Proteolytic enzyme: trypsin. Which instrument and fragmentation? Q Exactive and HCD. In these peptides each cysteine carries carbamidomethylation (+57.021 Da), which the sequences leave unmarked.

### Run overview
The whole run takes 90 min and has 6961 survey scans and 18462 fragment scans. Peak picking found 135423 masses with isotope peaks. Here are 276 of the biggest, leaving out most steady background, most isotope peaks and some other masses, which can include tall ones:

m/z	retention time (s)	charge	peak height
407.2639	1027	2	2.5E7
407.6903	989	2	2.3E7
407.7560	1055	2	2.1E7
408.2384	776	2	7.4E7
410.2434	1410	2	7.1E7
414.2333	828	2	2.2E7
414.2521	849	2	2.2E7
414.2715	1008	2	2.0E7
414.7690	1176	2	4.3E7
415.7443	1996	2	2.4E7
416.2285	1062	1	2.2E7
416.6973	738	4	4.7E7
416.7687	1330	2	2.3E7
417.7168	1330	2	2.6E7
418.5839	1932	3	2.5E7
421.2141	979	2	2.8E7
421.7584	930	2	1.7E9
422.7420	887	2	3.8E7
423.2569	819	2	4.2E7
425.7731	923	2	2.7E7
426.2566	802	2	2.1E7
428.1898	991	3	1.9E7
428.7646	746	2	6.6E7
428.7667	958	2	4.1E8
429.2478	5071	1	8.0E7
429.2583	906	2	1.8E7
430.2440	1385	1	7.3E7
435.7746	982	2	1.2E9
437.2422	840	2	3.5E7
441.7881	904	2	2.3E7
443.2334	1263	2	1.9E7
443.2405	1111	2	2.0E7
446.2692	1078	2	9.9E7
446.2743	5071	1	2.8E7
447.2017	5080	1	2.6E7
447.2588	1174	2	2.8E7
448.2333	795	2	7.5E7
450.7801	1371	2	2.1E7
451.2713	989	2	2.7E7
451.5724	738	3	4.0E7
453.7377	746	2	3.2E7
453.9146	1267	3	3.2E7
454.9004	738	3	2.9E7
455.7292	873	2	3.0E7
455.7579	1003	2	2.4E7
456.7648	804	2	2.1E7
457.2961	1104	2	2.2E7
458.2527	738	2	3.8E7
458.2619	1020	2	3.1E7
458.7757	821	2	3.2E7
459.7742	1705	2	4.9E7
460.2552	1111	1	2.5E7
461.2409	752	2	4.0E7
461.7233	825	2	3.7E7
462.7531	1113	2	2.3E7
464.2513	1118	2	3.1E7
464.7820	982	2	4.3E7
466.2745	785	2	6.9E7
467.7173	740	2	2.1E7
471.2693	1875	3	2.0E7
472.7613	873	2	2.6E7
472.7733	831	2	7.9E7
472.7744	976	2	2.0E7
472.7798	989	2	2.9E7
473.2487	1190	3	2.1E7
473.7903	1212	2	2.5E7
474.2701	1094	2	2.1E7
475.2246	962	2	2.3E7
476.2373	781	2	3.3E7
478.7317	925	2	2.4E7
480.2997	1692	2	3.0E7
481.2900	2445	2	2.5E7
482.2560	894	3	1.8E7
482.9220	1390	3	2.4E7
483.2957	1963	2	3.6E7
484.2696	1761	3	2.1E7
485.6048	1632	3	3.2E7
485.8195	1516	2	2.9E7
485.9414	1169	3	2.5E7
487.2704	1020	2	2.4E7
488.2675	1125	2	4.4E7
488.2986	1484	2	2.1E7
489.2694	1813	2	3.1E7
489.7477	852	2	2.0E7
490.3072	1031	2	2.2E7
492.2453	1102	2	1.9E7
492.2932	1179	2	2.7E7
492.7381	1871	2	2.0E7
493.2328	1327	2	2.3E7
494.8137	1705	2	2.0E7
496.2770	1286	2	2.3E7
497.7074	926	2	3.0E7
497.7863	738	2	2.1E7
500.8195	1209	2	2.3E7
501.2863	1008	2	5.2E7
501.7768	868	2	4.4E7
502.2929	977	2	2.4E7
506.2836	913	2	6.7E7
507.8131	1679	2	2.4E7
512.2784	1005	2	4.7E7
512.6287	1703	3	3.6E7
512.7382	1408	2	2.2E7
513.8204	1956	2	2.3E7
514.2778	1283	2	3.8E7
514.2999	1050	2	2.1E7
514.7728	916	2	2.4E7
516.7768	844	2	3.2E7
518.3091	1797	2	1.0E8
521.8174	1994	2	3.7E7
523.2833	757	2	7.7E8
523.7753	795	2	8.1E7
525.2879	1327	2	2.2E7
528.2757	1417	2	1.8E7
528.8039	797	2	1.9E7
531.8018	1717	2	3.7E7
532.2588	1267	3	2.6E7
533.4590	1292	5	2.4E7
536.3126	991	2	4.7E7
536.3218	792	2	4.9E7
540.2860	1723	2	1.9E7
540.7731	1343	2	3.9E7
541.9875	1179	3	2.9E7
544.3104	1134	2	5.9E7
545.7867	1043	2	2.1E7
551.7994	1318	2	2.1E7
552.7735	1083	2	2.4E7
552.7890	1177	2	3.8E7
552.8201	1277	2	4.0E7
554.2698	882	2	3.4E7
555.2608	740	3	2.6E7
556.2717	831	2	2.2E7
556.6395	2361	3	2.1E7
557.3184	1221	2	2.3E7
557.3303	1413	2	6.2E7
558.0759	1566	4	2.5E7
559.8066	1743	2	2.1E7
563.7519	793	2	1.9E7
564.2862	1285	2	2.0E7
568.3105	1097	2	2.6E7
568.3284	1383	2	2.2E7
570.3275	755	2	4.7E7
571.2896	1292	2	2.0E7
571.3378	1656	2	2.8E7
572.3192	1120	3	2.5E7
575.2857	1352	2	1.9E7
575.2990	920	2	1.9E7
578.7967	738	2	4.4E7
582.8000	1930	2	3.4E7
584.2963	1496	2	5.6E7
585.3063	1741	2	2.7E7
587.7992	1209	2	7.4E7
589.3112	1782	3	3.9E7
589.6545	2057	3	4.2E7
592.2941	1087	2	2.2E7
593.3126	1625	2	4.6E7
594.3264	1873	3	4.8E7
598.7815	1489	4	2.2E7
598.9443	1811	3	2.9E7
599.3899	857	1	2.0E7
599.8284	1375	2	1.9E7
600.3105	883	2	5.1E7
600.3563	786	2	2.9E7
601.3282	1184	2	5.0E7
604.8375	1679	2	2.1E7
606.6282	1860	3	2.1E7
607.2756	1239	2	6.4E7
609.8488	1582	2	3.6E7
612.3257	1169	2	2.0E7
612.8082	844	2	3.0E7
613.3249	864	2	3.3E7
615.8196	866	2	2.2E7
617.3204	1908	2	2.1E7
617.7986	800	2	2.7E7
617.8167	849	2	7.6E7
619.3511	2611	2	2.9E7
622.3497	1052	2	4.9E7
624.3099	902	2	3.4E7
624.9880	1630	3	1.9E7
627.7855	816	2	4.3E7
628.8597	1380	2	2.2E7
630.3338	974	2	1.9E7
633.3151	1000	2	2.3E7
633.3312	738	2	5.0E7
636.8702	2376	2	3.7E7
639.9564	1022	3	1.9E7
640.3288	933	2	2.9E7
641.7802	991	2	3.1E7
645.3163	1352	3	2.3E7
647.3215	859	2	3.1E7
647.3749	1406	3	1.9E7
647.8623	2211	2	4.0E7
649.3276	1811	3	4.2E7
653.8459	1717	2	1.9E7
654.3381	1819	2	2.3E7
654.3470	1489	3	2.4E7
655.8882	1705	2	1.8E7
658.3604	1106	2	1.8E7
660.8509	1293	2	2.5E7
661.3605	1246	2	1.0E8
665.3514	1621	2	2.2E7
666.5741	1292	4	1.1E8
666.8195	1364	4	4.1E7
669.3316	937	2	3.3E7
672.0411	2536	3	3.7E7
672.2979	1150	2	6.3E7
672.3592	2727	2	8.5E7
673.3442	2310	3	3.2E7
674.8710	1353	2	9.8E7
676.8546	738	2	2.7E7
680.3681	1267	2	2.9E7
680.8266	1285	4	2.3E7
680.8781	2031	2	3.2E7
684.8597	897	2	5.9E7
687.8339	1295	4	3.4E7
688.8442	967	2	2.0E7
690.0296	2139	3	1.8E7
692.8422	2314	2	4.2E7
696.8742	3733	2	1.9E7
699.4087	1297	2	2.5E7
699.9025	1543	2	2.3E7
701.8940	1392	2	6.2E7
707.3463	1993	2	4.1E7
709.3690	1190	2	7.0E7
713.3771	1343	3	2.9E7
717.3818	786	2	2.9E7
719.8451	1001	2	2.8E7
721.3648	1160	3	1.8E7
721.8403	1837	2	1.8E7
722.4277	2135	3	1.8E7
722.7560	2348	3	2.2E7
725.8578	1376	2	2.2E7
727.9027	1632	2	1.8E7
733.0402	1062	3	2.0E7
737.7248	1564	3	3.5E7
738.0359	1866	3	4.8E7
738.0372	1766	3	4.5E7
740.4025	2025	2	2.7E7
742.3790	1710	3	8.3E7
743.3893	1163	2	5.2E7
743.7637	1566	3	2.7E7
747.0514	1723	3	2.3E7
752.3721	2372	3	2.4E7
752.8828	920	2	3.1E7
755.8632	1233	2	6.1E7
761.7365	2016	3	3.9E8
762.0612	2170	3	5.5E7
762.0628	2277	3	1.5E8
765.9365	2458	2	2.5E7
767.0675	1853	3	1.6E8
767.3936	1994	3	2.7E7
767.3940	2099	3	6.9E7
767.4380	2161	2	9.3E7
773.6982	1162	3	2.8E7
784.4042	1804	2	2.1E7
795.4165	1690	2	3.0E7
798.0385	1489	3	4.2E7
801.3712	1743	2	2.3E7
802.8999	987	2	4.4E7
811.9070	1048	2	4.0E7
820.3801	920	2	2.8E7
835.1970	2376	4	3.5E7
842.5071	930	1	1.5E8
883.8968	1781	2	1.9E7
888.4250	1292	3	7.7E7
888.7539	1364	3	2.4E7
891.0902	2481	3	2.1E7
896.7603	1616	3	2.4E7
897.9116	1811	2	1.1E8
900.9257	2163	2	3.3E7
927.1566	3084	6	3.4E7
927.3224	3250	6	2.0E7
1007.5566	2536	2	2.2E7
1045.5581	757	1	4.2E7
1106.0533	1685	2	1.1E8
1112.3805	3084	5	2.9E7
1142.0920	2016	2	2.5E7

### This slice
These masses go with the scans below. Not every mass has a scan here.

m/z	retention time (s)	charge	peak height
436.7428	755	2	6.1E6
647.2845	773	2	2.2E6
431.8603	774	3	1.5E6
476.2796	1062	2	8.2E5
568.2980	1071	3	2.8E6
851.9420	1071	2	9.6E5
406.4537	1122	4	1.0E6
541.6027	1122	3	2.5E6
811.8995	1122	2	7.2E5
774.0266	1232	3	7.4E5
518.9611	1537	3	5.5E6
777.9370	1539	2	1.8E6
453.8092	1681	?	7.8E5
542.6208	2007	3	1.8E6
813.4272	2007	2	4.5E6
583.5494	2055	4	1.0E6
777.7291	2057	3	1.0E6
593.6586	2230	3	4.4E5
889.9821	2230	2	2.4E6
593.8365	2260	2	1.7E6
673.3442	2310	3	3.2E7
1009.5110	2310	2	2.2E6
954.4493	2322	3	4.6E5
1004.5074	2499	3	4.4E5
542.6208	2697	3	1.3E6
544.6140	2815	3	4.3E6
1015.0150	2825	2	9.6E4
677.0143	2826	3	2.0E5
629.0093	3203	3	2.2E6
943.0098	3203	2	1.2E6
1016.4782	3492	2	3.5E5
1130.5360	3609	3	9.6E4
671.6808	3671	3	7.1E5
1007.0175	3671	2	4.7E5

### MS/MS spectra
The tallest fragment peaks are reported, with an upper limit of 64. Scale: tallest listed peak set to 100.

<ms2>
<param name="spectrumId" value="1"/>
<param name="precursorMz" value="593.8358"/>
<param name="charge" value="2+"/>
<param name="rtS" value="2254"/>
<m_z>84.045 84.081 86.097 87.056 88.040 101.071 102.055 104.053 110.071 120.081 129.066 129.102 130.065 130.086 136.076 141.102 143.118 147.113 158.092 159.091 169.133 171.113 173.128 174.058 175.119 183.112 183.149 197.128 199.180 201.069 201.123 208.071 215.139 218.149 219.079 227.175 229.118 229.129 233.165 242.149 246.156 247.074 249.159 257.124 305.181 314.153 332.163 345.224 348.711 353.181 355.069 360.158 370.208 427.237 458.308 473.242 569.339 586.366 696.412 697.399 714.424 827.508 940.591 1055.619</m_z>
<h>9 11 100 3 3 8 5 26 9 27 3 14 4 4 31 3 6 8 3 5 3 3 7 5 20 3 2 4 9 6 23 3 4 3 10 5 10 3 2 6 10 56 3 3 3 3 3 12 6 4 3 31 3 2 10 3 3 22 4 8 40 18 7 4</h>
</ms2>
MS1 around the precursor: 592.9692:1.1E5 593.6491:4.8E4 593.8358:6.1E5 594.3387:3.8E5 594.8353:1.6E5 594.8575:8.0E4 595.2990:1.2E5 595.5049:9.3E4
Peak identities: y1 +R at 175.119, y2 +A at 246.156, y3 +V at 345.224, y4 +I at 458.308, y5 +Q at 586.366, y6 +Q at 714.424, y7 +L at 827.508, y8 +L at 940.591, y9 +D at 1055.619, b2 +MD at 247.074, b3 +L at 360.158, b4 +L at 473.242, y1-NH3 at 158.092, y2-NH3 at 229.129, y5-NH3 at 569.339, y6-NH3 at 697.399, a2 at 219.079, a3 at 332.163, int(VA-CO) at 143.118, int(VA) at 171.113, int(LL-CO) at 199.180, int(DL-CO) at 201.123, int(LL) at 227.175, int(DL) at 229.118, int(LQ) at 242.149, int(QQ) at 257.124, int(LQQ) at 370.208, immonium Q-NH3 at 84.045, immonium L/I at 86.097, immonium D at 88.040, immonium Q at 101.071, immonium M at 104.053
Proposed sequence: MDLLQQIVAR
How sure: 0.99

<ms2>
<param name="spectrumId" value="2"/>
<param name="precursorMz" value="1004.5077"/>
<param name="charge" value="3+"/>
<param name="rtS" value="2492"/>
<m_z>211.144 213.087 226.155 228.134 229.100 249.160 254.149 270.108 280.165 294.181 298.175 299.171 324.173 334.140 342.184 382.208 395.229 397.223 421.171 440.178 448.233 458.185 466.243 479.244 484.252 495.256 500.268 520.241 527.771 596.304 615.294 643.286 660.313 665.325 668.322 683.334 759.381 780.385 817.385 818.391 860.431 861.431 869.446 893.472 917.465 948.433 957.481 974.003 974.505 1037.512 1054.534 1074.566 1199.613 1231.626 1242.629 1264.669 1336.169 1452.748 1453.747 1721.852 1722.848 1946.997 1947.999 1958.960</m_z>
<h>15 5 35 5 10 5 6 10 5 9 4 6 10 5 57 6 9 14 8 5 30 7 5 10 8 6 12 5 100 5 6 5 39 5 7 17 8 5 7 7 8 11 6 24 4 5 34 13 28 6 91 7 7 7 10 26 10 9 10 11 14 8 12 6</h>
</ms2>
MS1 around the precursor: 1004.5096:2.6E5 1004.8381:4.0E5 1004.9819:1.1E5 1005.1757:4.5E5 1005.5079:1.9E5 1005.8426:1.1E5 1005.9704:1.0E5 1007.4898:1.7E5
Peak identities: y3 +CLR at 448.233, y5 +PD at 660.313, y6 +V at 759.381, y7 +T at 860.431, y8 +P at 957.481, y8^2 at 479.244, y9 +P at 1054.534, y9^2 at 527.771, y11 +PL at 1264.669, y13 +TS at 1452.748, y16 +PGD at 1721.852, y16^2 at 861.431, y18 +PK at 1946.997, y18^2 at 974.003, y23^2 at 1242.629, b2 +MP at 229.100, b3 +L at 342.184, b5 +WS at 615.294, b14^2 at 780.385, y5-NH3 at 643.286, y9-NH3 at 1037.512, b3-H2O at 324.173, b8-H2O at 948.433, int(PL) at 211.144, int(PD) at 213.087, int(PK) at 226.155, int(PGD) at 270.108, int(TVP-H2O) at 280.165, int(TVP) at 298.175, int(SPLP) at 395.229, int(PLW) at 397.223, int(PGDTS) at 458.185, int(PLWS) at 484.252, int(PKPGD) at 495.256, int(PKPGDT) at 596.304, y18^2 M+1 at 974.505, y13 M+1 at 1453.747, y16 M+1 at 1722.848, y18 M+1 at 1947.999
Proposed sequence: MPLWSSYTVPKPGDTSPLPPTVPDCLR
How sure: 0.99

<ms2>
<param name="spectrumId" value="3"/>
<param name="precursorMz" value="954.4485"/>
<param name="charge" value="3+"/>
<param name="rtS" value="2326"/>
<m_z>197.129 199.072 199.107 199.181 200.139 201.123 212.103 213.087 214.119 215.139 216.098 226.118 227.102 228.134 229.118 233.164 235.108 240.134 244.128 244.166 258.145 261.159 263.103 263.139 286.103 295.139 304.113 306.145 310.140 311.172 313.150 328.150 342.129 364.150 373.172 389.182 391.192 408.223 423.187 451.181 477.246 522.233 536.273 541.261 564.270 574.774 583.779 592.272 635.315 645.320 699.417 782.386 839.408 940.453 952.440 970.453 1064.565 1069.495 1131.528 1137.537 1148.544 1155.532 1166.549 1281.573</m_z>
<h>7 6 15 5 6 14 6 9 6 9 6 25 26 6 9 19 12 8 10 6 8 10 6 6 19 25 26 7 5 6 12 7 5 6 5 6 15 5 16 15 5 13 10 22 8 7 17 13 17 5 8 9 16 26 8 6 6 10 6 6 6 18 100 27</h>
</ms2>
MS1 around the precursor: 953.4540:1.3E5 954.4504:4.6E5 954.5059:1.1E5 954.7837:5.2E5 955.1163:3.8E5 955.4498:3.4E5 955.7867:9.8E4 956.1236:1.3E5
Peak identities: y3 +SER at 391.192, y4 +M at 522.233, y5 +L at 635.315, y6 +F at 782.386, y7 +G at 839.408, y8 +T at 940.453, y9 +E at 1069.495, y10 +P at 1166.549, y10^2 at 583.779, y11 +D at 1281.573, b3 +STD at 304.113, b4 +F at 451.181, b5 +I at 564.270, b8 +DKY at 970.453, b10 +NA at 1155.532, y10-H2O at 1148.544, y10-H2O^2 at 574.774, b3-H2O at 286.103, b8-H2O at 952.440, a4 at 423.187, a5 at 536.273, int(PE-CO) at 199.107, int(SI) at 201.123, int(DP) at 213.087, int(AGS) at 216.098, int(PAG) at 226.118, int(PE) at 227.102, int(ID) at 229.118, int(FI-CO) at 233.164, int(DF-CO) at 235.108, int(APA) at 240.134, int(DK) at 244.128, int(GSI) at 258.145, int(FI) at 261.159, int(DF) at 263.103, int(TGF) at 306.145, int(PET-H2O) at 310.140, int(PAGS) at 313.150, int(PET) at 328.150, int(DPE) at 342.129, int(TDF) at 364.150, int(GSID) at 373.172, int(KYNA) at 477.246, int(PAGSID) at 541.261, int(PETGFL) at 645.320
Proposed sequence: STDFIDKYNAPAGSIDPETGFLMSER
How sure: 0.99

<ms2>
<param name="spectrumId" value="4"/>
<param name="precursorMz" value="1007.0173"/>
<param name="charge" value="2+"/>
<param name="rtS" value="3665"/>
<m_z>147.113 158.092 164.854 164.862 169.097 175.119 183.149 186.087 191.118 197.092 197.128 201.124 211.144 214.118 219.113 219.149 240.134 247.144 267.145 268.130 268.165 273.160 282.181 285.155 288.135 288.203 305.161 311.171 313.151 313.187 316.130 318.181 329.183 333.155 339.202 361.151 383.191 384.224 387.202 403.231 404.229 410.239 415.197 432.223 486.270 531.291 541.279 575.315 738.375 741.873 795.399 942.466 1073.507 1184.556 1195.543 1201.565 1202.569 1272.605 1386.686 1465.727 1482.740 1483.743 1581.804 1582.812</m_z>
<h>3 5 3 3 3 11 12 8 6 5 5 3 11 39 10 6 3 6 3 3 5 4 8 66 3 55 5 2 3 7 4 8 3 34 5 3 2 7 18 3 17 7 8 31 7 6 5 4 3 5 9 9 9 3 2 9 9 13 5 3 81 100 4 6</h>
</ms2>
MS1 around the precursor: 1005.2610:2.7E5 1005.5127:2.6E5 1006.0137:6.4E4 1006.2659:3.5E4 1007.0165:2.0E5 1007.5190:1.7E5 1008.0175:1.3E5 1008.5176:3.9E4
Peak identities: y1 +R at 175.119, y2 +L at 288.203, y3 +D at 403.231, y5 +AT at 575.315, y6 +Y at 738.375, y7 +G at 795.399, y8 +F at 942.466, y9 +M at 1073.507, y10 +Q at 1201.565, y11 +A at 1272.605, y13 +PL at 1482.740, y13^2 at 741.873, y14 +V at 1581.804, b2 +VN at 214.118, b3 +A at 285.155, b4 +F at 432.223, b5 +V at 531.291, y1-NH3 at 158.092, y4-H2O at 486.270, b2-NH3 at 197.092, b3-H2O at 267.145, b3-NH3 at 268.130, b4-NH3 at 415.197, a4 at 404.229, int(PL-CO) at 183.149, int(NA) at 186.087, int(AF-CO) at 191.118, int(VP) at 197.128, int(PL) at 211.144, int(AF) at 219.113, int(FV-CO) at 219.149, int(FV) at 247.144, int(PLA) at 282.181, int(LAQ) at 313.187, int(AFV) at 318.181, int(NAF) at 333.155, int(PLAQ) at 410.239, int(PLAQM) at 541.279, y10 M+1 at 1202.569, y13 M+1 at 1483.743, y14 M+1 at 1582.812
Proposed sequence: VNAFVPLAQMFGYATDLR
How sure: 0.99

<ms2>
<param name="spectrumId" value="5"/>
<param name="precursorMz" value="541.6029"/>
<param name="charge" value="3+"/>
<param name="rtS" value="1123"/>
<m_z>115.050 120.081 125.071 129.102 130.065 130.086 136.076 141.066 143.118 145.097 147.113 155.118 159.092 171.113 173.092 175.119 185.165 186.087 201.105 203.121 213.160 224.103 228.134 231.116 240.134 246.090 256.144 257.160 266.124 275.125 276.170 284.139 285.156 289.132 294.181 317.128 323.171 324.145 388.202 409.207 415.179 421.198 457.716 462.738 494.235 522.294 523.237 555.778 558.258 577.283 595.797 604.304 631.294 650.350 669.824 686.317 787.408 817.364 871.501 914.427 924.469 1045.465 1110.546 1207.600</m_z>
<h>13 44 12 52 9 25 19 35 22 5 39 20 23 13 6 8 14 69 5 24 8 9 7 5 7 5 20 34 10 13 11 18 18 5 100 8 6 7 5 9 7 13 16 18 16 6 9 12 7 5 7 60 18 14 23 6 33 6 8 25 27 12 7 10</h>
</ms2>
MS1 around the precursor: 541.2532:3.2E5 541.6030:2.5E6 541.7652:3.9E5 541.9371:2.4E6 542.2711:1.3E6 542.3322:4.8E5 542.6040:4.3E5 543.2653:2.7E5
Peak identities: y1 +K at 147.113, y2 +F at 294.181, y3 +D at 409.207, y4 +L at 522.294, y5 +Q at 650.350, y6 +H at 787.408, y7 +H at 924.469, y7^2 at 462.738, y8 +W at 1110.546, y8^2 at 555.778, y9 +P at 1207.600, y9^2 at 604.304, y10^2 +M at 669.824, b2 +GG at 115.050, b3 +A at 186.087, b4 +V at 285.156, y1-H2O at 129.102, y1-NH3 at 130.086, y2-H2O at 276.170, y9-NH3^2 at 595.797, a4 at 257.160, int(AV-CO) at 143.118, int(AV) at 171.113, int(VM-CO) at 203.121, int(GAV) at 228.134, int(VM) at 231.116, int(PW-CO) at 256.144, int(HQ) at 266.124, int(HH) at 275.125, int(PW) at 284.139, int(WH) at 324.145, int(MPW) at 415.179, int(PWH) at 421.198, int(HQLD) at 494.235, int(PWHH) at 558.258, int(PWHHQ) at 686.317, immonium F at 120.081, immonium W at 159.092
Proposed sequence: GGAVMPWHHQLDFK
How sure: 0.99

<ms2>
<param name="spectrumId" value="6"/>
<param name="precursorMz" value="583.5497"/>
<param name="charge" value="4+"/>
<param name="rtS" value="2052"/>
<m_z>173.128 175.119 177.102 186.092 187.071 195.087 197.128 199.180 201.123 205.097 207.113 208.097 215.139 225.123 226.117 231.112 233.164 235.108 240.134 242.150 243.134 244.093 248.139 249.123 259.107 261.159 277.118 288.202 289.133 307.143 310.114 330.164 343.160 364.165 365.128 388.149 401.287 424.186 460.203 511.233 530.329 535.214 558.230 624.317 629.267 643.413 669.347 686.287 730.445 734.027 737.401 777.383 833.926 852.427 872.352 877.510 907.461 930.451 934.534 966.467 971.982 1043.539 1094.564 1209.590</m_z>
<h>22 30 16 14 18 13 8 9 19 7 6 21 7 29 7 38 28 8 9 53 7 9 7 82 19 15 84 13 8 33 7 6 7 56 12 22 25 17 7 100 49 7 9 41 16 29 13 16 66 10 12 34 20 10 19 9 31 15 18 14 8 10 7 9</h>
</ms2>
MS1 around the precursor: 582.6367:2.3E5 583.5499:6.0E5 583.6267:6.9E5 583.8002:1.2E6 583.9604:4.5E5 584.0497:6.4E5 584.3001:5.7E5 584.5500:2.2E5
Peak identities: y2 +CK at 307.143, y3 +G at 364.165, y4 +F at 511.233, y5 +I at 624.317, y6 +L at 737.401, y7 +D at 852.427, y8 +N at 966.467, y9 +K at 1094.564, y10 +D at 1209.590, y11^2 +K at 669.347, y13^2 +SE at 777.383, y14^2 +L at 833.926, y15^2 +F at 907.461, y16^2 +E at 971.982, b2 +LQ at 242.150, y2-H2O at 289.133, b2-NH3 at 225.123, int(LSE) at 330.164, int(NDL) at 343.160, int(FGC) at 365.128, int(FEF) at 424.186, int(SEKD) at 460.203
Proposed sequence: LQFEFLSEKDKNDLIFGCK
How sure: 0.99

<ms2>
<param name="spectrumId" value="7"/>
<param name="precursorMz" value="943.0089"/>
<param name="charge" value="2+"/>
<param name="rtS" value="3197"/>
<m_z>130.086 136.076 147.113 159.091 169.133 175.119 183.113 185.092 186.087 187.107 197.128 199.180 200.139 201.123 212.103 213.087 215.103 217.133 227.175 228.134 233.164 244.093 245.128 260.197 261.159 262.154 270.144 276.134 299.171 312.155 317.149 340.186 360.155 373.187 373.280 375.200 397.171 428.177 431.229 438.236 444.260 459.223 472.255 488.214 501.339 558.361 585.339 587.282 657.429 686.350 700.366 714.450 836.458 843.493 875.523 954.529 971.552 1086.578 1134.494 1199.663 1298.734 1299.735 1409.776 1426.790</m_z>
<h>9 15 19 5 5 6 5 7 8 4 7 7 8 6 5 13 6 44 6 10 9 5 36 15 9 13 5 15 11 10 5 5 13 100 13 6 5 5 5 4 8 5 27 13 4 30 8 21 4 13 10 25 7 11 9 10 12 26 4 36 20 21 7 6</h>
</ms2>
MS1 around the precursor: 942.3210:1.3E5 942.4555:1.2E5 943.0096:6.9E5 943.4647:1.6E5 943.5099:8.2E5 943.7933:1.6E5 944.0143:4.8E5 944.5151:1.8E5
Peak identities: y1 +K at 147.113, y2 +I at 260.197, y3 +L at 373.280, y4 +Q at 501.339, y5 +G at 558.361, y6 +V at 657.429, y7 +G at 714.450, y8 +E at 843.493, y9 +Q at 971.552, y10 +D at 1086.578, y11 +L at 1199.663, y12 +V at 1298.734, y13 +Q at 1426.790, b2 +VD at 215.103, b3 +P at 312.155, b4 +F at 459.223, b5 +Q at 587.282, b6 +V at 686.350, y1-NH3 at 130.086, y9-NH3 at 954.529, a2 at 187.107, a4 at 431.229, int(GQL) at 299.171, int(DPF) at 360.155, int(PFQ) at 373.187, int(FQV) at 375.200, int(PFQV) at 472.255, int(DPFQ) at 488.214, int(PFQVL) at 585.339, int(PFQVLD) at 700.366, y12 M+1 at 1299.735
Proposed sequence: VDPFQVLDQEGVGQLIK
How sure: 0.99

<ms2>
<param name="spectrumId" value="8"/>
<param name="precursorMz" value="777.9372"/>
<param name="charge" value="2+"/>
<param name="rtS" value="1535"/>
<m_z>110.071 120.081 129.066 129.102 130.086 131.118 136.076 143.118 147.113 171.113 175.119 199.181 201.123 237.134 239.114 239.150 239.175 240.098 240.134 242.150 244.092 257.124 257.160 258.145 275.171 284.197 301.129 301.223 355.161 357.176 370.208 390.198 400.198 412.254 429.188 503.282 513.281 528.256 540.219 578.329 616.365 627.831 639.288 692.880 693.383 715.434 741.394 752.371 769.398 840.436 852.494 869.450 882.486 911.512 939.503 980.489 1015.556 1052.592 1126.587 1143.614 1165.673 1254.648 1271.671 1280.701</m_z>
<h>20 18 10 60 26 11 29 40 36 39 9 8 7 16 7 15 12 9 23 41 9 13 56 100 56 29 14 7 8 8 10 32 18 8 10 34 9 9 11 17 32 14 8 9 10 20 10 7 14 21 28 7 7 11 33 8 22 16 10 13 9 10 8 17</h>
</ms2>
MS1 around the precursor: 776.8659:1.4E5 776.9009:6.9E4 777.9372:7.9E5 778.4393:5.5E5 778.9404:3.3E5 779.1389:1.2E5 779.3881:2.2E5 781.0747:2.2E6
Peak identities: y1 +K at 147.113, y2 +Q at 275.171, y3 +D at 390.198, y4 +L at 503.282, y5 +I at 616.365, y6 +V at 715.434, y7 +H at 852.494, y8 +Y at 1015.556, y9 +Q at 1143.614, y10 +Q at 1271.671, y11^2 +L at 692.880, b2 +GL at 171.113, b3 +L at 284.197, b4 +Q at 412.254, b7 +QYH at 840.436, b8 +V at 939.503, b9 +I at 1052.592, b10 +L at 1165.673, b11 +D at 1280.701, y1-H2O at 129.102, y1-NH3 at 130.086, y2-H2O at 257.160, y2-NH3 at 258.145, y9-NH3 at 1126.587, y10-NH3 at 1254.648, y10-NH3^2 at 627.831, a2 at 143.118, a8 at 911.512, int(HV) at 237.134, int(LQ) at 242.150, int(DQ) at 244.092, int(QQ) at 257.124, int(YH) at 301.129, int(LDQ) at 357.176, int(LQQ) at 370.208, int(YHV) at 400.198, int(QYH) at 429.188, int(YHVI) at 513.281, int(QYHV) at 528.256, immonium H at 110.071, immonium Y at 136.076, y11^2 M+1 at 693.383
Proposed sequence: GLLQQYHVILDQK
How sure: 0.99

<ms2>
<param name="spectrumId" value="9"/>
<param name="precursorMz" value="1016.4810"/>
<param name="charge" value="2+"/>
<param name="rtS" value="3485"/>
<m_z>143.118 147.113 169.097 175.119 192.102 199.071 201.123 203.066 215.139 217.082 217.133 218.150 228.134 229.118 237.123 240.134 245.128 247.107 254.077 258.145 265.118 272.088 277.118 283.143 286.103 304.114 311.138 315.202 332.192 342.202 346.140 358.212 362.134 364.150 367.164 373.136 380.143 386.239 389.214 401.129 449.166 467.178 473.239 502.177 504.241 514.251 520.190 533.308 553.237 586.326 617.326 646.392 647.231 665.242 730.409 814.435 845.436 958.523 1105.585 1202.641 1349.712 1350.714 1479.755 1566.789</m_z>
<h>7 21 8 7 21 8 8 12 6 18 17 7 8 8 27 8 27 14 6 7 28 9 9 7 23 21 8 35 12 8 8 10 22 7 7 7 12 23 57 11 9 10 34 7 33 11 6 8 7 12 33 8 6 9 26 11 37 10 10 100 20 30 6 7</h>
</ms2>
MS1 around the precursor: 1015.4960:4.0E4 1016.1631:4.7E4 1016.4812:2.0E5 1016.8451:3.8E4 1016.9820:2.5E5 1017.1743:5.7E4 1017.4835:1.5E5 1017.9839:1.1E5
Peak identities: y1 +K at 147.113, y3 +GQ at 332.192, y4 +G at 389.214, y5 +D at 504.241, y6 +L at 617.326, y7 +I at 730.409, y8 +D at 845.436, y9 +I at 958.523, y10 +F at 1105.585, y11 +P at 1202.641, y12 +F at 1349.712, b2 +YT at 265.118, b3 +D at 380.143, b4 +S at 467.178, y2-NH3 at 258.145, b2-H2O at 247.107, b3-H2O at 362.134, b4-H2O at 449.166, b6-H2O at 665.242, a2 at 237.123, int(TD-H2O) at 199.071, int(ID-CO) at 201.123, int(DS) at 203.066, int(TD) at 217.082, int(FP-CO) at 217.133, int(ID) at 229.118, int(FP) at 245.128, int(EF) at 277.118, int(TDS-H2O) at 286.103, int(TDS) at 304.114, int(IDI) at 342.202, int(SEF-H2O) at 346.140, int(PFI) at 358.212, int(SEF) at 364.150, int(PFID) at 473.239, int(PFIDI) at 586.326, y12 M+1 at 1350.714
Proposed sequence: YTDSSEFPFIDILDGGQK
How sure: 0.99

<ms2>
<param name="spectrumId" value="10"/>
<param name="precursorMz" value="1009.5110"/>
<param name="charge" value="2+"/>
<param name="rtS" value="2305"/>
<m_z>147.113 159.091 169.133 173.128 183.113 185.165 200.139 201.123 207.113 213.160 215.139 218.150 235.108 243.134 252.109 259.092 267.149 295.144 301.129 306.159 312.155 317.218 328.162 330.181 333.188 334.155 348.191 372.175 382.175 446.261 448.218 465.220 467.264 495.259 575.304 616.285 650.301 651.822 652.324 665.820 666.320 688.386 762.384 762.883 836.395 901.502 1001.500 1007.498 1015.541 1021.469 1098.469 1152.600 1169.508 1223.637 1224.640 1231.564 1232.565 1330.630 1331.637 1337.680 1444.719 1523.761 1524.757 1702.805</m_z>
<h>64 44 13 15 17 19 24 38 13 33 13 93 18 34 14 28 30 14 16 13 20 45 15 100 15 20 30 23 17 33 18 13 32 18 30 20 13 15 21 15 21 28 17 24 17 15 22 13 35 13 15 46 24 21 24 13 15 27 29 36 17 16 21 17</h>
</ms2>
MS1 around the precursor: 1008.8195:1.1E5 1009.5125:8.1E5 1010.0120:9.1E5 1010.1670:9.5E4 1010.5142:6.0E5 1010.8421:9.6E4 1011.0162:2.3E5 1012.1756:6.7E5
Peak identities: y1 +K at 147.113, y2 +A at 218.150, y3 +V at 317.218, y4 +E at 446.261, y5 +E at 575.304, y6 +L at 688.386, y8 +NV at 901.502, y9 +N at 1015.541, y10 +H at 1152.600, y11 +A at 1223.637, y12 +N at 1337.680, y13 +W at 1523.761, y13^2 at 762.384, b2 +LS at 201.123, b3 +F at 348.191, b4 +F at 495.259, b10 at 1231.564, b10^2 at 616.285, b11 +V at 1330.630, b11^2 at 665.820, y2-H2O at 200.139, b2-H2O at 183.113, b3-H2O at 330.181, a2 at 173.128, a4 at 467.264, int(VL-CO) at 185.165, int(SF-CO) at 207.113, int(VL) at 213.160, int(LE-CO) at 215.139, int(SF) at 235.108, int(LE) at 243.134, int(HN) at 252.109, int(EE) at 259.092, int(FF-CO) at 267.149, int(FF) at 295.144, int(WN) at 301.129, int(FW-CO) at 306.159, int(NNV) at 328.162, int(FW) at 334.155, int(LEE) at 372.175, int(SFF) at 382.175, int(HNNV) at 465.220, immonium W at 159.091, b11^2 M+1 at 666.320, y13^2 M+1 at 762.883, y11 M+1 at 1224.640, b10 M+1 at 1232.565, b11 M+1 at 1331.637, y13 M+1 at 1524.757
Proposed sequence: LSFFWNAHNNVLEEVAK
How sure: 0.99

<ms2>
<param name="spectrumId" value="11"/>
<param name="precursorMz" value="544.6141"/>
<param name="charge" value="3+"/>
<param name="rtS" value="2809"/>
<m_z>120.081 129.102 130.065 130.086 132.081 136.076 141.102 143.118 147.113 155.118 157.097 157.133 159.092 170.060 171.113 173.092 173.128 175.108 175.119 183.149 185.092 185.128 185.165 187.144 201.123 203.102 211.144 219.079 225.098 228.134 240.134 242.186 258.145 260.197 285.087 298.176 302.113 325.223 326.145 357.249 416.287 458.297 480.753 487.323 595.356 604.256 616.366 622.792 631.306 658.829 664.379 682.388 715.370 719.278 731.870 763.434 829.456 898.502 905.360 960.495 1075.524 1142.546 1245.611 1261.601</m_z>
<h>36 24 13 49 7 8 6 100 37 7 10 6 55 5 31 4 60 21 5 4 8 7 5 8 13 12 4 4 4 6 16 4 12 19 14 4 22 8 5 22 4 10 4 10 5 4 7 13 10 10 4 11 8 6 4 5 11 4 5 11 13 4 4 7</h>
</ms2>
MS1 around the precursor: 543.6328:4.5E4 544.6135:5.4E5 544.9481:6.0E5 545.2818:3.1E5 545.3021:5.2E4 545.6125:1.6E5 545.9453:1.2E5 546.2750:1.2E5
Peak identities: no ion series assigned
Proposed sequence: no confident match

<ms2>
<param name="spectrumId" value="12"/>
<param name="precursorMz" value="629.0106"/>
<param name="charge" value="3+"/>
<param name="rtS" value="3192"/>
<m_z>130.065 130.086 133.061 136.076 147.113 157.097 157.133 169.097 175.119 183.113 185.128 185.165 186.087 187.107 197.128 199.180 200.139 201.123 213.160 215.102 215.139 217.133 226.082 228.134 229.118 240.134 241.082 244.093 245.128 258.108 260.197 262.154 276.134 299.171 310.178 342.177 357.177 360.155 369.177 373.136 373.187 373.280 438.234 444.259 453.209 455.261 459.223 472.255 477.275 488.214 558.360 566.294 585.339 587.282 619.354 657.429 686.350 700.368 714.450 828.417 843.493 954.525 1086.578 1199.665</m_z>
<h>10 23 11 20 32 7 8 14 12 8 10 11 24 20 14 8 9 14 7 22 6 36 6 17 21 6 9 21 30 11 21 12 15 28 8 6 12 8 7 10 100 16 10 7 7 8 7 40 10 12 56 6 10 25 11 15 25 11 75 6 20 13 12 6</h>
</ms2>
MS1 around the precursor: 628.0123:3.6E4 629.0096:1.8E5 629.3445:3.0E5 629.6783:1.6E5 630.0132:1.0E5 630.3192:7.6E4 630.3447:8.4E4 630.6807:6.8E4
Same neutral mass as scan 7, at another charge and at about the same time. Recurring here: scan 7's y2, y3, y5, y6, y7, y8, y10 and y11.
Peak identities: y1 +K at 147.113, y2 +I at 260.197, y3 +L at 373.280, y5 +GQ at 558.360, y6 +V at 657.429, y7 +G at 714.450, y8 +E at 843.493, y10 +DQ at 1086.578, y11 +L at 1199.665, b2 +VD at 215.102, b4 +PF at 459.223, b5 +Q at 587.282, b6 +V at 686.350, y1-NH3 at 130.086, y9-NH3 at 954.525, y9-H2O^2 at 477.275, a2 at 187.107, int(GQL) at 299.171, int(GVGQ) at 342.177, int(LDQ) at 357.177, int(DPF) at 360.155, int(DQE) at 373.136, int(PFQ) at 373.187, int(PFQV) at 472.255, int(DPFQ) at 488.214, int(PFQVL) at 585.339, int(PFQVLD) at 700.368
Proposed sequence: VDPFQVLDQEGVGQLIK
How sure: 0.99

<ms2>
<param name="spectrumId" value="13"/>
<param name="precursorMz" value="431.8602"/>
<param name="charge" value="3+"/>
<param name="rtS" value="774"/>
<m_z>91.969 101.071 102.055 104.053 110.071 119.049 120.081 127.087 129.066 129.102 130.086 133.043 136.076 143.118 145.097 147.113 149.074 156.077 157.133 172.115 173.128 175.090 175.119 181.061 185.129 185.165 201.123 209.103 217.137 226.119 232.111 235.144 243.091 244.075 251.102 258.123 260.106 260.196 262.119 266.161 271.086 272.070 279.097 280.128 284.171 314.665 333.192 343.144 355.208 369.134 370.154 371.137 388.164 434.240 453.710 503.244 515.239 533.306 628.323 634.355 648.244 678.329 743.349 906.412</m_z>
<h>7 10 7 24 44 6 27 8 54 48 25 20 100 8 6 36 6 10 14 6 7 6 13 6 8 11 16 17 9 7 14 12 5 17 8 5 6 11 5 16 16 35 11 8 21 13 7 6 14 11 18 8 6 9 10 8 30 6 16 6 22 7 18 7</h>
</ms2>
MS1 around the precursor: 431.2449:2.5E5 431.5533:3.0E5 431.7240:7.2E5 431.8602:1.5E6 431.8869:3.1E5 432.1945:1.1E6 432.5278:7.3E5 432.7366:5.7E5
Peak identities: y1 +K at 147.113, y2 +H at 284.171, y3 +A at 355.208, y4 +C at 515.239, y4^2 at 258.123, y5 +L at 628.323, y5^2 at 314.665, y6 +D at 743.349, y7 +Y at 906.412, y7^2 at 453.710, y8^2 +V at 503.244, b3 +QCV at 388.164, y1-H2O at 129.102, y1-NH3 at 130.086, y2-H2O at 266.161, b2-H2O at 271.086, b2-NH3 at 272.070, b3-H2O at 370.154, b3-NH3 at 371.137, b5-H2O at 648.244, a1 at 101.071, int(AH) at 209.103, int(CV-CO) at 232.111, int(YD-CO) at 251.102, int(CV) at 260.106, int(YD) at 279.097, int(CAH) at 369.134, immonium H at 110.071, immonium C(cam) at 133.043, immonium Y at 136.076
Proposed sequence: QCVYDLCAHK
How sure: 0.90

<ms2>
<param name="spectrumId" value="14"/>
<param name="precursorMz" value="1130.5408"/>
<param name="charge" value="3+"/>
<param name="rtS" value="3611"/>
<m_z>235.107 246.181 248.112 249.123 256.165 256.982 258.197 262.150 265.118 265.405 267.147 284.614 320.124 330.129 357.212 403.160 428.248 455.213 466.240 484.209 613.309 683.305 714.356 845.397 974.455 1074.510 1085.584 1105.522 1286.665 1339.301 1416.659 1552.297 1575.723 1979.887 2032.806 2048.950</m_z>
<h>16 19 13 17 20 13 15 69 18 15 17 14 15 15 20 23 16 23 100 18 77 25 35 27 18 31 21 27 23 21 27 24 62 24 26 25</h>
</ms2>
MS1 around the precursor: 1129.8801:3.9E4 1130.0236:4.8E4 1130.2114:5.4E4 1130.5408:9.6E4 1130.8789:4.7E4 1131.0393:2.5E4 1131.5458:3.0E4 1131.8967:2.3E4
Peak identities: y2 +SR at 262.150, y4 +GF at 466.240, y5 +F at 613.309, y6 +T at 714.356, y7 +M at 845.397, y9 +TQ at 1074.510, y14 at 1575.723, b3 +AAI at 256.165, b4 +T at 357.212, b5 +A at 428.248, b11 at 1085.584, int(FS) at 235.107, int(TF) at 249.123, int(EAE) at 330.129
Proposed sequence: AAITADKIATEAEFFSFGTN[Deamidated]DLTQMTFGFSR picked at isotope +1
How sure: 0.65
Other possibilities: AAITADKIATEAEFFSFGTNDLTQMTFGFSR picked at isotope +2 [0.20]; other [0.15]

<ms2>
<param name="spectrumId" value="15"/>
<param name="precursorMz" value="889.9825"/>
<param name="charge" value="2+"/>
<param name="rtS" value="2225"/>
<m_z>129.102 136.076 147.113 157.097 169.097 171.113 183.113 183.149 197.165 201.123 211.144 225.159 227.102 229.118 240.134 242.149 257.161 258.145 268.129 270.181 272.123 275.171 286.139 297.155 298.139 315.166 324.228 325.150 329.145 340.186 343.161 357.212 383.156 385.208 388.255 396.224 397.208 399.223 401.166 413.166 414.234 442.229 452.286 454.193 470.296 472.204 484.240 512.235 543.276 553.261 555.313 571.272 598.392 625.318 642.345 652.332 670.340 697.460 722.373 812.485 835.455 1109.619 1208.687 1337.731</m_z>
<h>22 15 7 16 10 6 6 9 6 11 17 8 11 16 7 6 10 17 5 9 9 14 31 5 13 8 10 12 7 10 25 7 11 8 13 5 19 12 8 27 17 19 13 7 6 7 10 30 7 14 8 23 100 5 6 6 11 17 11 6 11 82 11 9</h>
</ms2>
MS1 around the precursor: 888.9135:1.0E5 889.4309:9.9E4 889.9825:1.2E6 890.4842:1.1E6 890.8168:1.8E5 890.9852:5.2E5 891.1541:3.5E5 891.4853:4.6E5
Peak identities: y1 +K at 147.113, y2 +Q at 275.171, y3 +I at 388.255, y5 +PL at 598.392, y6 +V at 697.460, y7 +D at 812.485, y10 +PAE at 1109.619, y10^2 at 555.313, y11 +V at 1208.687, y12 +E at 1337.731, b3 +GDL at 286.139, b4 +G at 343.161, b5 +V at 442.229, b6 +E at 571.272, b7 +V at 670.340, y1-H2O at 129.102, y2-H2O at 257.161, b3-H2O at 268.129, b4-H2O at 325.150, b6-H2O at 553.261, b7-H2O at 652.332, a3 at 258.145, a4 at 315.166, a5 at 414.234, a6 at 543.276, a7 at 642.345, int(GV) at 157.097, int(PA) at 169.097, int(LG) at 171.113, int(PL-CO) at 183.149, int(DL-CO) at 201.123, int(PL) at 211.144, int(DL) at 229.118, int(IQ) at 242.149, int(LGV) at 270.181, int(PAE) at 298.139, int(PLI) at 324.228, int(DLGV) at 385.208, int(EVPA) at 397.208, int(LGVE) at 399.223, int(PAED) at 413.166, int(PLIQ) at 452.286, int(PAEDV) at 512.235
Proposed sequence: GDLGVEVPAEDVPLIQK
How sure: 0.99

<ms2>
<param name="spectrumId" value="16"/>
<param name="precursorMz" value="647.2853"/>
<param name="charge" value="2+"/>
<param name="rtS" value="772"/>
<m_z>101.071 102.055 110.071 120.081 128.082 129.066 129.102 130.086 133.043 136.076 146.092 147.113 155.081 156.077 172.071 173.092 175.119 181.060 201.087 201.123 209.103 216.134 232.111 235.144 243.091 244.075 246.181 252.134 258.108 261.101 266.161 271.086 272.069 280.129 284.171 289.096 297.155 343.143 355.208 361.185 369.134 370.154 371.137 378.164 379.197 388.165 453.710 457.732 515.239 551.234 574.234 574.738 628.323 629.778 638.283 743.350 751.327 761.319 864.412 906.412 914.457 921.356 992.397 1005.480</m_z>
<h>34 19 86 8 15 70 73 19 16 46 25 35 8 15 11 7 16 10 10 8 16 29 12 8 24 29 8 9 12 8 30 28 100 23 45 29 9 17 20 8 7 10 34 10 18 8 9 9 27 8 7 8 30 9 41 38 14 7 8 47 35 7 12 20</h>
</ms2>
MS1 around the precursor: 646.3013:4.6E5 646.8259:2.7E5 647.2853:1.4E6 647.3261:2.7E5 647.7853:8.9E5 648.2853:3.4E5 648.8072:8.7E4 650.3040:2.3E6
The same neutral mass as scan 13, in a different charge state and at about the same time. Shared peaks include that scan's y1, y2, y3, y4, y5, y6, y7 and y7^2.
Peak identities: y1 +K at 147.113, y2 +H at 284.171, y3 +A at 355.208, y4 +C at 515.239, y5 +L at 628.323, y6 +D at 743.350, y7 +Y at 906.412, y7^2 at 453.710, y8 +V at 1005.480, b2 +QC at 289.096, b3 +V at 388.165, b9^2 at 574.234, y1-H2O at 129.102, y1-NH3 at 130.086, y2-H2O at 266.161, b2-H2O at 271.086, b2-NH3 at 272.069, b3-H2O at 370.154, b3-NH3 at 371.137, b7-H2O at 921.356, b8-H2O at 992.397, a1 at 101.071, a2 at 261.101, prec-H2O^2 at 638.283, int(AH) at 209.103, int(CAH) at 369.134, int(VYD) at 378.164, immonium H at 110.071, immonium C(cam) at 133.043, immonium Y at 136.076, b9^2 M+1 at 574.738
Proposed sequence: QCVYDLCAHK
How sure: 0.90

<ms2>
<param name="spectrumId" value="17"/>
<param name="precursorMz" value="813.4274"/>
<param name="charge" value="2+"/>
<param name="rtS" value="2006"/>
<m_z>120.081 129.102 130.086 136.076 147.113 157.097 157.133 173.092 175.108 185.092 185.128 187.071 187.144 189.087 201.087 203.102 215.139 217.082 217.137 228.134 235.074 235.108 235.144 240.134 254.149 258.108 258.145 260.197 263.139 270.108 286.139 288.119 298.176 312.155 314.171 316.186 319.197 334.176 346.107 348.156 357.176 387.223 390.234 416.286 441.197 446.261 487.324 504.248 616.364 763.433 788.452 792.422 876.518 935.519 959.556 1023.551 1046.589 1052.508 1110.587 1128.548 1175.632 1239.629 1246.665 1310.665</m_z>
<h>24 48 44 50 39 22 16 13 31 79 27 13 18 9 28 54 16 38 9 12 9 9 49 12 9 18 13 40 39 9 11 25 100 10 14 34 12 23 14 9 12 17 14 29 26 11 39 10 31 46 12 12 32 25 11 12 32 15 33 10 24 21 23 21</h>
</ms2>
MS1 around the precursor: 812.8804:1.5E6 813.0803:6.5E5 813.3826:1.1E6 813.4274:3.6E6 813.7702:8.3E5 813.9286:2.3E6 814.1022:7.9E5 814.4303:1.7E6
Peak identities: y1 +K at 147.113, y2 +I at 260.197, y4 +GV at 416.286, y5 +A at 487.324, y6 +E at 616.364, y7 +F at 763.433, y8 +L at 876.518, y9 +M[Oxidation] at 1023.551, y10 +S at 1110.587, y11 +E at 1239.629, y12 +A at 1310.665, b2 +TT at 203.102, b3 +L at 316.186, b4 +A at 387.223, y1-H2O at 129.102, y1-NH3 at 130.086, y9-CH4SO at 959.556, y10-CH4SO at 1046.589, y11-CH4SO at 1175.632, y12-CH4SO at 1246.665, b2-H2O at 185.092, b3-H2O at 298.176, a2 at 175.108, int(GV) at 157.097, int(LA-CO) at 157.133, int(AE-CO) at 173.092, int(LA) at 185.128, int(TL-CO) at 187.144, int(AE) at 201.087, int(TL) at 215.139, int(AGV) at 228.134, int(SM[Oxidation]) at 235.074, int(EAG) at 258.108, int(LAE) at 314.171, int(SM[Oxidation]L) at 348.156, int(EAGV) at 357.176, immonium F at 120.081
Proposed sequence: TTLAESM[Oxidation]LFEAGVIK
How sure: 0.99
Likely also present: TDAEGVEMFAQAVEK [z=2] - b2 at 217.082, b3 at 288.119, y4 at 446.261, y7 at 792.422, y9 at 1052.508

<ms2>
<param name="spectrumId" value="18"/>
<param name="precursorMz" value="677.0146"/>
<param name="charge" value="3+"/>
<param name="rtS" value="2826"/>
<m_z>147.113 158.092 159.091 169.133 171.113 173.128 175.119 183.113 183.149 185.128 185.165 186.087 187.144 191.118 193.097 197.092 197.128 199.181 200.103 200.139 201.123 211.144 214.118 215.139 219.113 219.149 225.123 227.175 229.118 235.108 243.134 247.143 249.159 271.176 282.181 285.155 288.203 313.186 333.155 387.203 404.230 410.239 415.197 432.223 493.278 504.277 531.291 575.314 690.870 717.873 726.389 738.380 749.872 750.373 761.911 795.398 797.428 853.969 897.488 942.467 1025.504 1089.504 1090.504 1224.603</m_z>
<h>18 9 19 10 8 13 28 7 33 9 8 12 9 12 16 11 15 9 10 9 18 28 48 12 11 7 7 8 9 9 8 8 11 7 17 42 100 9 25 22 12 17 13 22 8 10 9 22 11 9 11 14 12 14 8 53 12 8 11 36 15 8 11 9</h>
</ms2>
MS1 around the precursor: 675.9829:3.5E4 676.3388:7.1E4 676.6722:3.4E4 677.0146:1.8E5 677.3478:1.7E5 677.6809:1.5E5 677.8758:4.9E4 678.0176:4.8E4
Compared with scan 4, this peptide measures about 16.00 Da heavier. Shared peaks include scan 4's b4, b5, y1, y2, y5, y6, y7 and y8. Shifted by that mass, divided by the ion's charge: that scan's y9 to 1089.504, y13^2 to 749.872.
Peak identities: y1 +R at 175.119, y2 +L at 288.203, y4 +TD at 504.277, y5 +A at 575.314, y6 +Y at 738.380, y7 +G at 795.398, y8 +F at 942.467, y9 +M[Oxidation] at 1089.504, y13^2 at 749.872, b2 +VN at 214.118, b3 +A at 285.155, b4 +F at 432.223, b5 +V at 531.291, y1-NH3 at 158.092, y2-NH3 at 271.176, y9-CH4SO at 1025.504, y11-CH4SO at 1224.603, y13-CH4SO^2 at 717.873, b2-NH3 at 197.092, b4-NH3 at 415.197, a4 at 404.230, int(VP-CO) at 169.133, int(PL-CO) at 183.149, int(LA) at 185.128, int(NA) at 186.087, int(AF-CO) at 191.118, int(VP) at 197.128, int(AQ) at 200.103, int(DL-CO) at 201.123, int(PL) at 211.144, int(AF) at 219.113, int(FV-CO) at 219.149, int(DL) at 229.118, int(YA) at 235.108, int(FV) at 247.143, int(PLA) at 282.181, int(LAQ) at 313.186, int(NAF) at 333.155, int(PLAQ) at 410.239, y13^2 M+1 at 750.373, y9 M+1 at 1090.504
Proposed sequence: VNAFVPLAQM[Oxidation]FGYATDLR
How sure: 0.99

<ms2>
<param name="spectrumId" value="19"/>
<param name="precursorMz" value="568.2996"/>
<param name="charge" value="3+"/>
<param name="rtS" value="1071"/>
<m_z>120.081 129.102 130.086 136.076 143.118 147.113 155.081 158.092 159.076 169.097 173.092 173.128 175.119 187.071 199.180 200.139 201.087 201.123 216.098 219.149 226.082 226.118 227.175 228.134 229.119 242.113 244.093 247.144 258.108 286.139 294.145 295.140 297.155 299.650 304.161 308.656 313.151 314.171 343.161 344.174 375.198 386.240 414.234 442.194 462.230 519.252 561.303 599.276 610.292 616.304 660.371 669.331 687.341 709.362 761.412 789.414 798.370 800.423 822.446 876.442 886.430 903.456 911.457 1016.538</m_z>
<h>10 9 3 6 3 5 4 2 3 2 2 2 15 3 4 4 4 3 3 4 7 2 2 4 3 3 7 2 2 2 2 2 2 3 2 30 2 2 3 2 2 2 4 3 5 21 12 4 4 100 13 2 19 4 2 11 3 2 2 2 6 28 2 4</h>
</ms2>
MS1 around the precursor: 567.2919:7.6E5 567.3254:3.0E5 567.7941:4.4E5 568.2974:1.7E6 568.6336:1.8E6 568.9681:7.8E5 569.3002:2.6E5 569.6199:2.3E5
Peak identities: y1 +R at 175.119, y2 +E at 304.161, y3 +A at 375.198, y4 +S at 462.230, y5 +G at 519.252, y6 +P at 616.304, y6^2 at 308.656, y7 +A at 687.341, y7^2 at 344.174, y8 +I at 800.423, b2 +KA at 200.139, b4 +DV at 414.234, b5 +F at 561.303, b6 +V at 660.371, b7 +E at 789.414, b8 +N at 903.456, b9 +I at 1016.538, y1-NH3 at 158.092, y6-NH3 at 599.276, y6-H2O^2 at 299.650, y7-H2O at 669.331, b3-H2O at 297.155, b8-NH3 at 886.430, a4 at 386.240, int(PG) at 155.081, int(SA) at 159.076, int(AP) at 169.097, int(AE-CO) at 173.092, int(AD) at 187.071, int(AE) at 201.087, int(VE-CO) at 201.123, int(GSA) at 216.098, int(VF-CO) at 219.149, int(EN-H2O) at 226.082, int(APG) at 226.118, int(NI) at 228.134, int(VE) at 229.119, int(PGS) at 242.113, int(EN) at 244.093, int(VF) at 247.144, int(ADV) at 286.139, int(APGS) at 313.151, int(VEN) at 343.161, int(PGSAE) at 442.194, immonium F at 120.081
Proposed sequence: KADVFVENIAPGSAER
How sure: 0.99

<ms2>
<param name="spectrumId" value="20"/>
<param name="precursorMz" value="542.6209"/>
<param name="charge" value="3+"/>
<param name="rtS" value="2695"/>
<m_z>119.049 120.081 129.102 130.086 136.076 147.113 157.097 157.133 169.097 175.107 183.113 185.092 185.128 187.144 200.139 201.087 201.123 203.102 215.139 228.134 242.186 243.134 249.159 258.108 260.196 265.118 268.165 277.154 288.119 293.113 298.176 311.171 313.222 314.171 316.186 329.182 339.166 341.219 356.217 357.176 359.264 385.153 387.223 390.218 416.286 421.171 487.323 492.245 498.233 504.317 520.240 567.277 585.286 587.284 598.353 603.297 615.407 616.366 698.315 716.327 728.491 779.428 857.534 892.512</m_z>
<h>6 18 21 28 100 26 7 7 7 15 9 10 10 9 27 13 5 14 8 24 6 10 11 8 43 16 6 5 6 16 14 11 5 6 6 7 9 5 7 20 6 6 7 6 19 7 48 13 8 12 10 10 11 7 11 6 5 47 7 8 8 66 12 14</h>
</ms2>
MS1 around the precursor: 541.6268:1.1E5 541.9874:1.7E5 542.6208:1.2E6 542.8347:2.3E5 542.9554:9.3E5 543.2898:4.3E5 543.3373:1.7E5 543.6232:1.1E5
Same neutral mass as scan 17, in a different charge state, but 11 min later. Recurring here: scan 17's b2, b3, b4, y1, y2, y4, y5 and y6.
Peak identities: y1 +K at 147.113, y2 +I at 260.196, y3 +V at 359.264, y4 +G at 416.286, y5 +A at 487.323, y6 +E at 616.366, b2 +TT at 203.102, b3 +L at 316.186, b4 +A at 387.223, b6 +ES at 603.297, y1-H2O at 129.102, y1-NH3 at 130.086, y2-H2O at 242.186, y6-H2O at 598.353, b2-H2O at 185.092, b3-H2O at 298.176, b6-H2O at 585.286, a2 at 175.107, int(AGV) at 228.134, int(EAG) at 258.108, int(AES) at 288.119, int(LAE) at 314.171, int(AGVI) at 341.219, int(EAGV) at 357.176, immonium F at 120.081
Proposed sequence: TTLAESM[Oxidation]LFEAGVIK
How sure: 0.99

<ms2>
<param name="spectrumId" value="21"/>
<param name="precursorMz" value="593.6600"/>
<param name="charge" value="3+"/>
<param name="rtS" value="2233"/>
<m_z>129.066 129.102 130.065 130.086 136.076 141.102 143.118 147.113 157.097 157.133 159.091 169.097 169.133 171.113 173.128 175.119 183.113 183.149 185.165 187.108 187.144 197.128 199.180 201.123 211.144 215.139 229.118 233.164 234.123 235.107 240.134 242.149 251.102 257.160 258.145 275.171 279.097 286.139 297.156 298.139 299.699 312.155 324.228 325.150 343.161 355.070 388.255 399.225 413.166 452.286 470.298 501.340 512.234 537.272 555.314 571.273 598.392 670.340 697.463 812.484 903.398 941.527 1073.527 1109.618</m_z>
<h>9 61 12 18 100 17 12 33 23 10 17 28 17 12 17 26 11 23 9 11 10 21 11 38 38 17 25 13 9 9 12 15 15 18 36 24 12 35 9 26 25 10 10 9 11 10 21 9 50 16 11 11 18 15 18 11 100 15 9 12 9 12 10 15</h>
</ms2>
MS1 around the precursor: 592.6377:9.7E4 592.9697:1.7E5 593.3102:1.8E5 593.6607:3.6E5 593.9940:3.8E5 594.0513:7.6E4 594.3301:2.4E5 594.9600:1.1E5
Same neutral mass as scan 15, at another charge and at about the same time. Recurring here: that scan's y1, y2, y3, y5, y6, y7, y10 and y10^2.
Peak identities: y1 +K at 147.113, y2 +Q at 275.171, y3 +I at 388.255, y4 +L at 501.340, y5 +P at 598.392, y5^2 at 299.699, y6 +V at 697.463, y7 +D at 812.484, y8 +E at 941.527, y10 +PA at 1109.618, y10^2 at 555.314, b3 +GDL at 286.139, b4 +G at 343.161, b6 +VE at 571.273, b7 +V at 670.340, y1-H2O at 129.102, y1-NH3 at 130.086, y2-H2O at 257.160, b4-H2O at 325.150, a3 at 258.145, int(PAE) at 298.139, int(DVP) at 312.155, int(PLI) at 324.228, int(LGVE) at 399.225, int(PAED) at 413.166, int(PLIQ) at 452.286, int(PAEDV) at 512.234
Proposed sequence: GDLGVEVPAEDVPLIQK
How sure: 0.99

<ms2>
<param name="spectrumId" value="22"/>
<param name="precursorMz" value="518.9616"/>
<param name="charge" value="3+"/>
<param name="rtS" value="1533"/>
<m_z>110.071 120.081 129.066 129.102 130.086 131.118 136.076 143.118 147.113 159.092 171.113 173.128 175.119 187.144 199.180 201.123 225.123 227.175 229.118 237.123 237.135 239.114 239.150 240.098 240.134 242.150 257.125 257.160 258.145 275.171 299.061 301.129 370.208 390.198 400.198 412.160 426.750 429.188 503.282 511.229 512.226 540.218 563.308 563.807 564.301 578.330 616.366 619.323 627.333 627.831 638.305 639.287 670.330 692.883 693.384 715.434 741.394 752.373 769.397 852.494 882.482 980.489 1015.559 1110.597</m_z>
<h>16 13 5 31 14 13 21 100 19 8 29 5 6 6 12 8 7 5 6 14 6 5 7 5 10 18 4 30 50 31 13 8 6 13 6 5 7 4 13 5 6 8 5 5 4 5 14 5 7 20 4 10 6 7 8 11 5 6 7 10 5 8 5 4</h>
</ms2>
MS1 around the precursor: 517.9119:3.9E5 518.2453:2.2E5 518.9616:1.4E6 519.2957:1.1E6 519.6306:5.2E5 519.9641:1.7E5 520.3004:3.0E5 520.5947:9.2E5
The same neutral mass as scan 8, in a different charge state and at about the same time. Recurring here: scan 8's y2, y3, y4, y5, y6, y7, y8 and y11^2.
Peak identities: y1 +K at 147.113, y2 +Q at 275.171, y3 +D at 390.198, y4 +L at 503.282, y5 +I at 616.366, y6 +V at 715.434, y7 +H at 852.494, y7^2 at 426.750, y8 +Y at 1015.559, y11^2 +LQQ at 692.883, b2 +GL at 171.113, y1-H2O at 129.102, y1-NH3 at 130.086, y2-H2O at 257.160, y2-NH3 at 258.145, y9-H2O^2 at 563.308, y10-H2O^2 at 627.333, y10-NH3^2 at 627.831, a2 at 143.118, int(LL-CO) at 199.180, int(LD-CO) at 201.123, int(LL) at 227.175, int(LD) at 229.118, int(HV) at 237.135, int(LQ) at 242.150, int(QQ) at 257.125, int(YH) at 301.129, int(LQQ) at 370.208, int(YHV) at 400.198, int(QYH) at 429.188, immonium H at 110.071, immonium Y at 136.076, y9-H2O^2 M+1 at 563.807, y11^2 M+1 at 693.384
Proposed sequence: GLLQQYHVILDQK
How sure: 0.99

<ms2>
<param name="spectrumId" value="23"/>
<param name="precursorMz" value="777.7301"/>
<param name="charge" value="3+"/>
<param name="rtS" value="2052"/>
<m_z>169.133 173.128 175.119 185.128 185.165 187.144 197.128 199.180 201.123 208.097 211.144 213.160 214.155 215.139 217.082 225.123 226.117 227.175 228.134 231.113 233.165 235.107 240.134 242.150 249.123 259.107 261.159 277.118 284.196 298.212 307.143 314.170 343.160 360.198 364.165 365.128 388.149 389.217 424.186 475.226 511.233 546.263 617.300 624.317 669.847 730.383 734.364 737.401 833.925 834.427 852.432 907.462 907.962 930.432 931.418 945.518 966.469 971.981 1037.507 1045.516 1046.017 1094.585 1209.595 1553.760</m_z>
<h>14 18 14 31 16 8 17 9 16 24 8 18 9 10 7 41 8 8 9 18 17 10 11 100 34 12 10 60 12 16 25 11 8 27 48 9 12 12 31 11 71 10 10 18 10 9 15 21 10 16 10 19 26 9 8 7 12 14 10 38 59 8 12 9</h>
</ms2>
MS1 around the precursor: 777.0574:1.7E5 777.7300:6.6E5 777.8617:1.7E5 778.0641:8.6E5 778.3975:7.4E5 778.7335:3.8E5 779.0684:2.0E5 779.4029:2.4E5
The same neutral mass as scan 6, at another charge and at about the same time. The peaks in common include that scan's y5, y6, y7, y8, y10, y14^2, y15^2 and y16^2.
Peak identities: y2 +CK at 307.143, y3 +G at 364.165, y4 +F at 511.233, y5 +I at 624.317, y6 +L at 737.401, y7 +D at 852.432, y8 +N at 966.469, y10 +DK at 1209.595, y13 +SEK at 1553.760, y14^2 +L at 833.925, y15^2 +F at 907.462, y16^2 +E at 971.981, y17^2 +F at 1045.516, b2 +LQ at 242.150, b3 +F at 389.217, y8-NH3^2 at 475.226, b2-NH3 at 225.123, a2 at 214.155, int(LS-CO) at 173.128, int(LI-CO) at 199.180, int(LS) at 201.123, int(SE) at 217.082, int(LI) at 227.175, int(FL-CO) at 233.165, int(FE-CO) at 249.123, int(FE-H2O) at 259.107, int(FL) at 261.159, int(FE) at 277.118, int(NDL) at 343.160, int(FGC) at 365.128, int(FEF) at 424.186, y14^2 M+1 at 834.427, y15^2 M+1 at 907.962, y17^2 M+1 at 1046.017
Proposed sequence: LQFEFLSEKDKNDLIFGCK
How sure: 0.99

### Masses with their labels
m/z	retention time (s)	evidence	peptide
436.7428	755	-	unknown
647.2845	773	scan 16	QCVYDLCAHK
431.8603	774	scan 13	QCVYDLCAHK
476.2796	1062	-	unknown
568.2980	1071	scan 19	KADVFVENIAPGSAER
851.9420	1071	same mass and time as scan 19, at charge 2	KADVFVENIAPGSAER
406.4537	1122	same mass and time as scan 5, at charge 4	GGAVMPWHHQLDFK
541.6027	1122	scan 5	GGAVMPWHHQLDFK
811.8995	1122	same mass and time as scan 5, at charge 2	GGAVMPWHHQLDFK
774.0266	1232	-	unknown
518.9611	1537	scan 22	GLLQQYHVILDQK
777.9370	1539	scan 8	GLLQQYHVILDQK
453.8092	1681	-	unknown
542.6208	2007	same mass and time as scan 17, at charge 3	TTLAESM[Oxidation]LFEAGVIK
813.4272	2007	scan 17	TTLAESM[Oxidation]LFEAGVIK
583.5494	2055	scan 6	LQFEFLSEKDKNDLIFGCK
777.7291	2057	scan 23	LQFEFLSEKDKNDLIFGCK
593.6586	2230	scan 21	GDLGVEVPAEDVPLIQK
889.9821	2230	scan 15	GDLGVEVPAEDVPLIQK
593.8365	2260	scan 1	MDLLQQIVAR
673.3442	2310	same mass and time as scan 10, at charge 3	LSFFWNAHNNVLEEVAK
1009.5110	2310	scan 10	LSFFWNAHNNVLEEVAK
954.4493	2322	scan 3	STDFIDKYNAPAGSIDPETGFLMSER
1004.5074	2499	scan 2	MPLWSSYTVPKPGDTSPLPPTVPDCLR
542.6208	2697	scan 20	TTLAESM[Oxidation]LFEAGVIK
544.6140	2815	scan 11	unknown
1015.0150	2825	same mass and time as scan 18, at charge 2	VNAFVPLAQM[Oxidation]FGYATDLR
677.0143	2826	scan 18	VNAFVPLAQM[Oxidation]FGYATDLR
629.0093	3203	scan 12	VDPFQVLDQEGVGQLIK
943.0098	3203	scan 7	VDPFQVLDQEGVGQLIK
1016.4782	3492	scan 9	YTDSSEFPFIDILDGGQK
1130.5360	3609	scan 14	AAITADKIATEAEFFSFGTN[Deamidated]DLTQMTFGFSR picked at isotope +1 (uncertain)
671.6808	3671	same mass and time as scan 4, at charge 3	VNAFVPLAQMFGYATDLR
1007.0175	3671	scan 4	VNAFVPLAQMFGYATDLR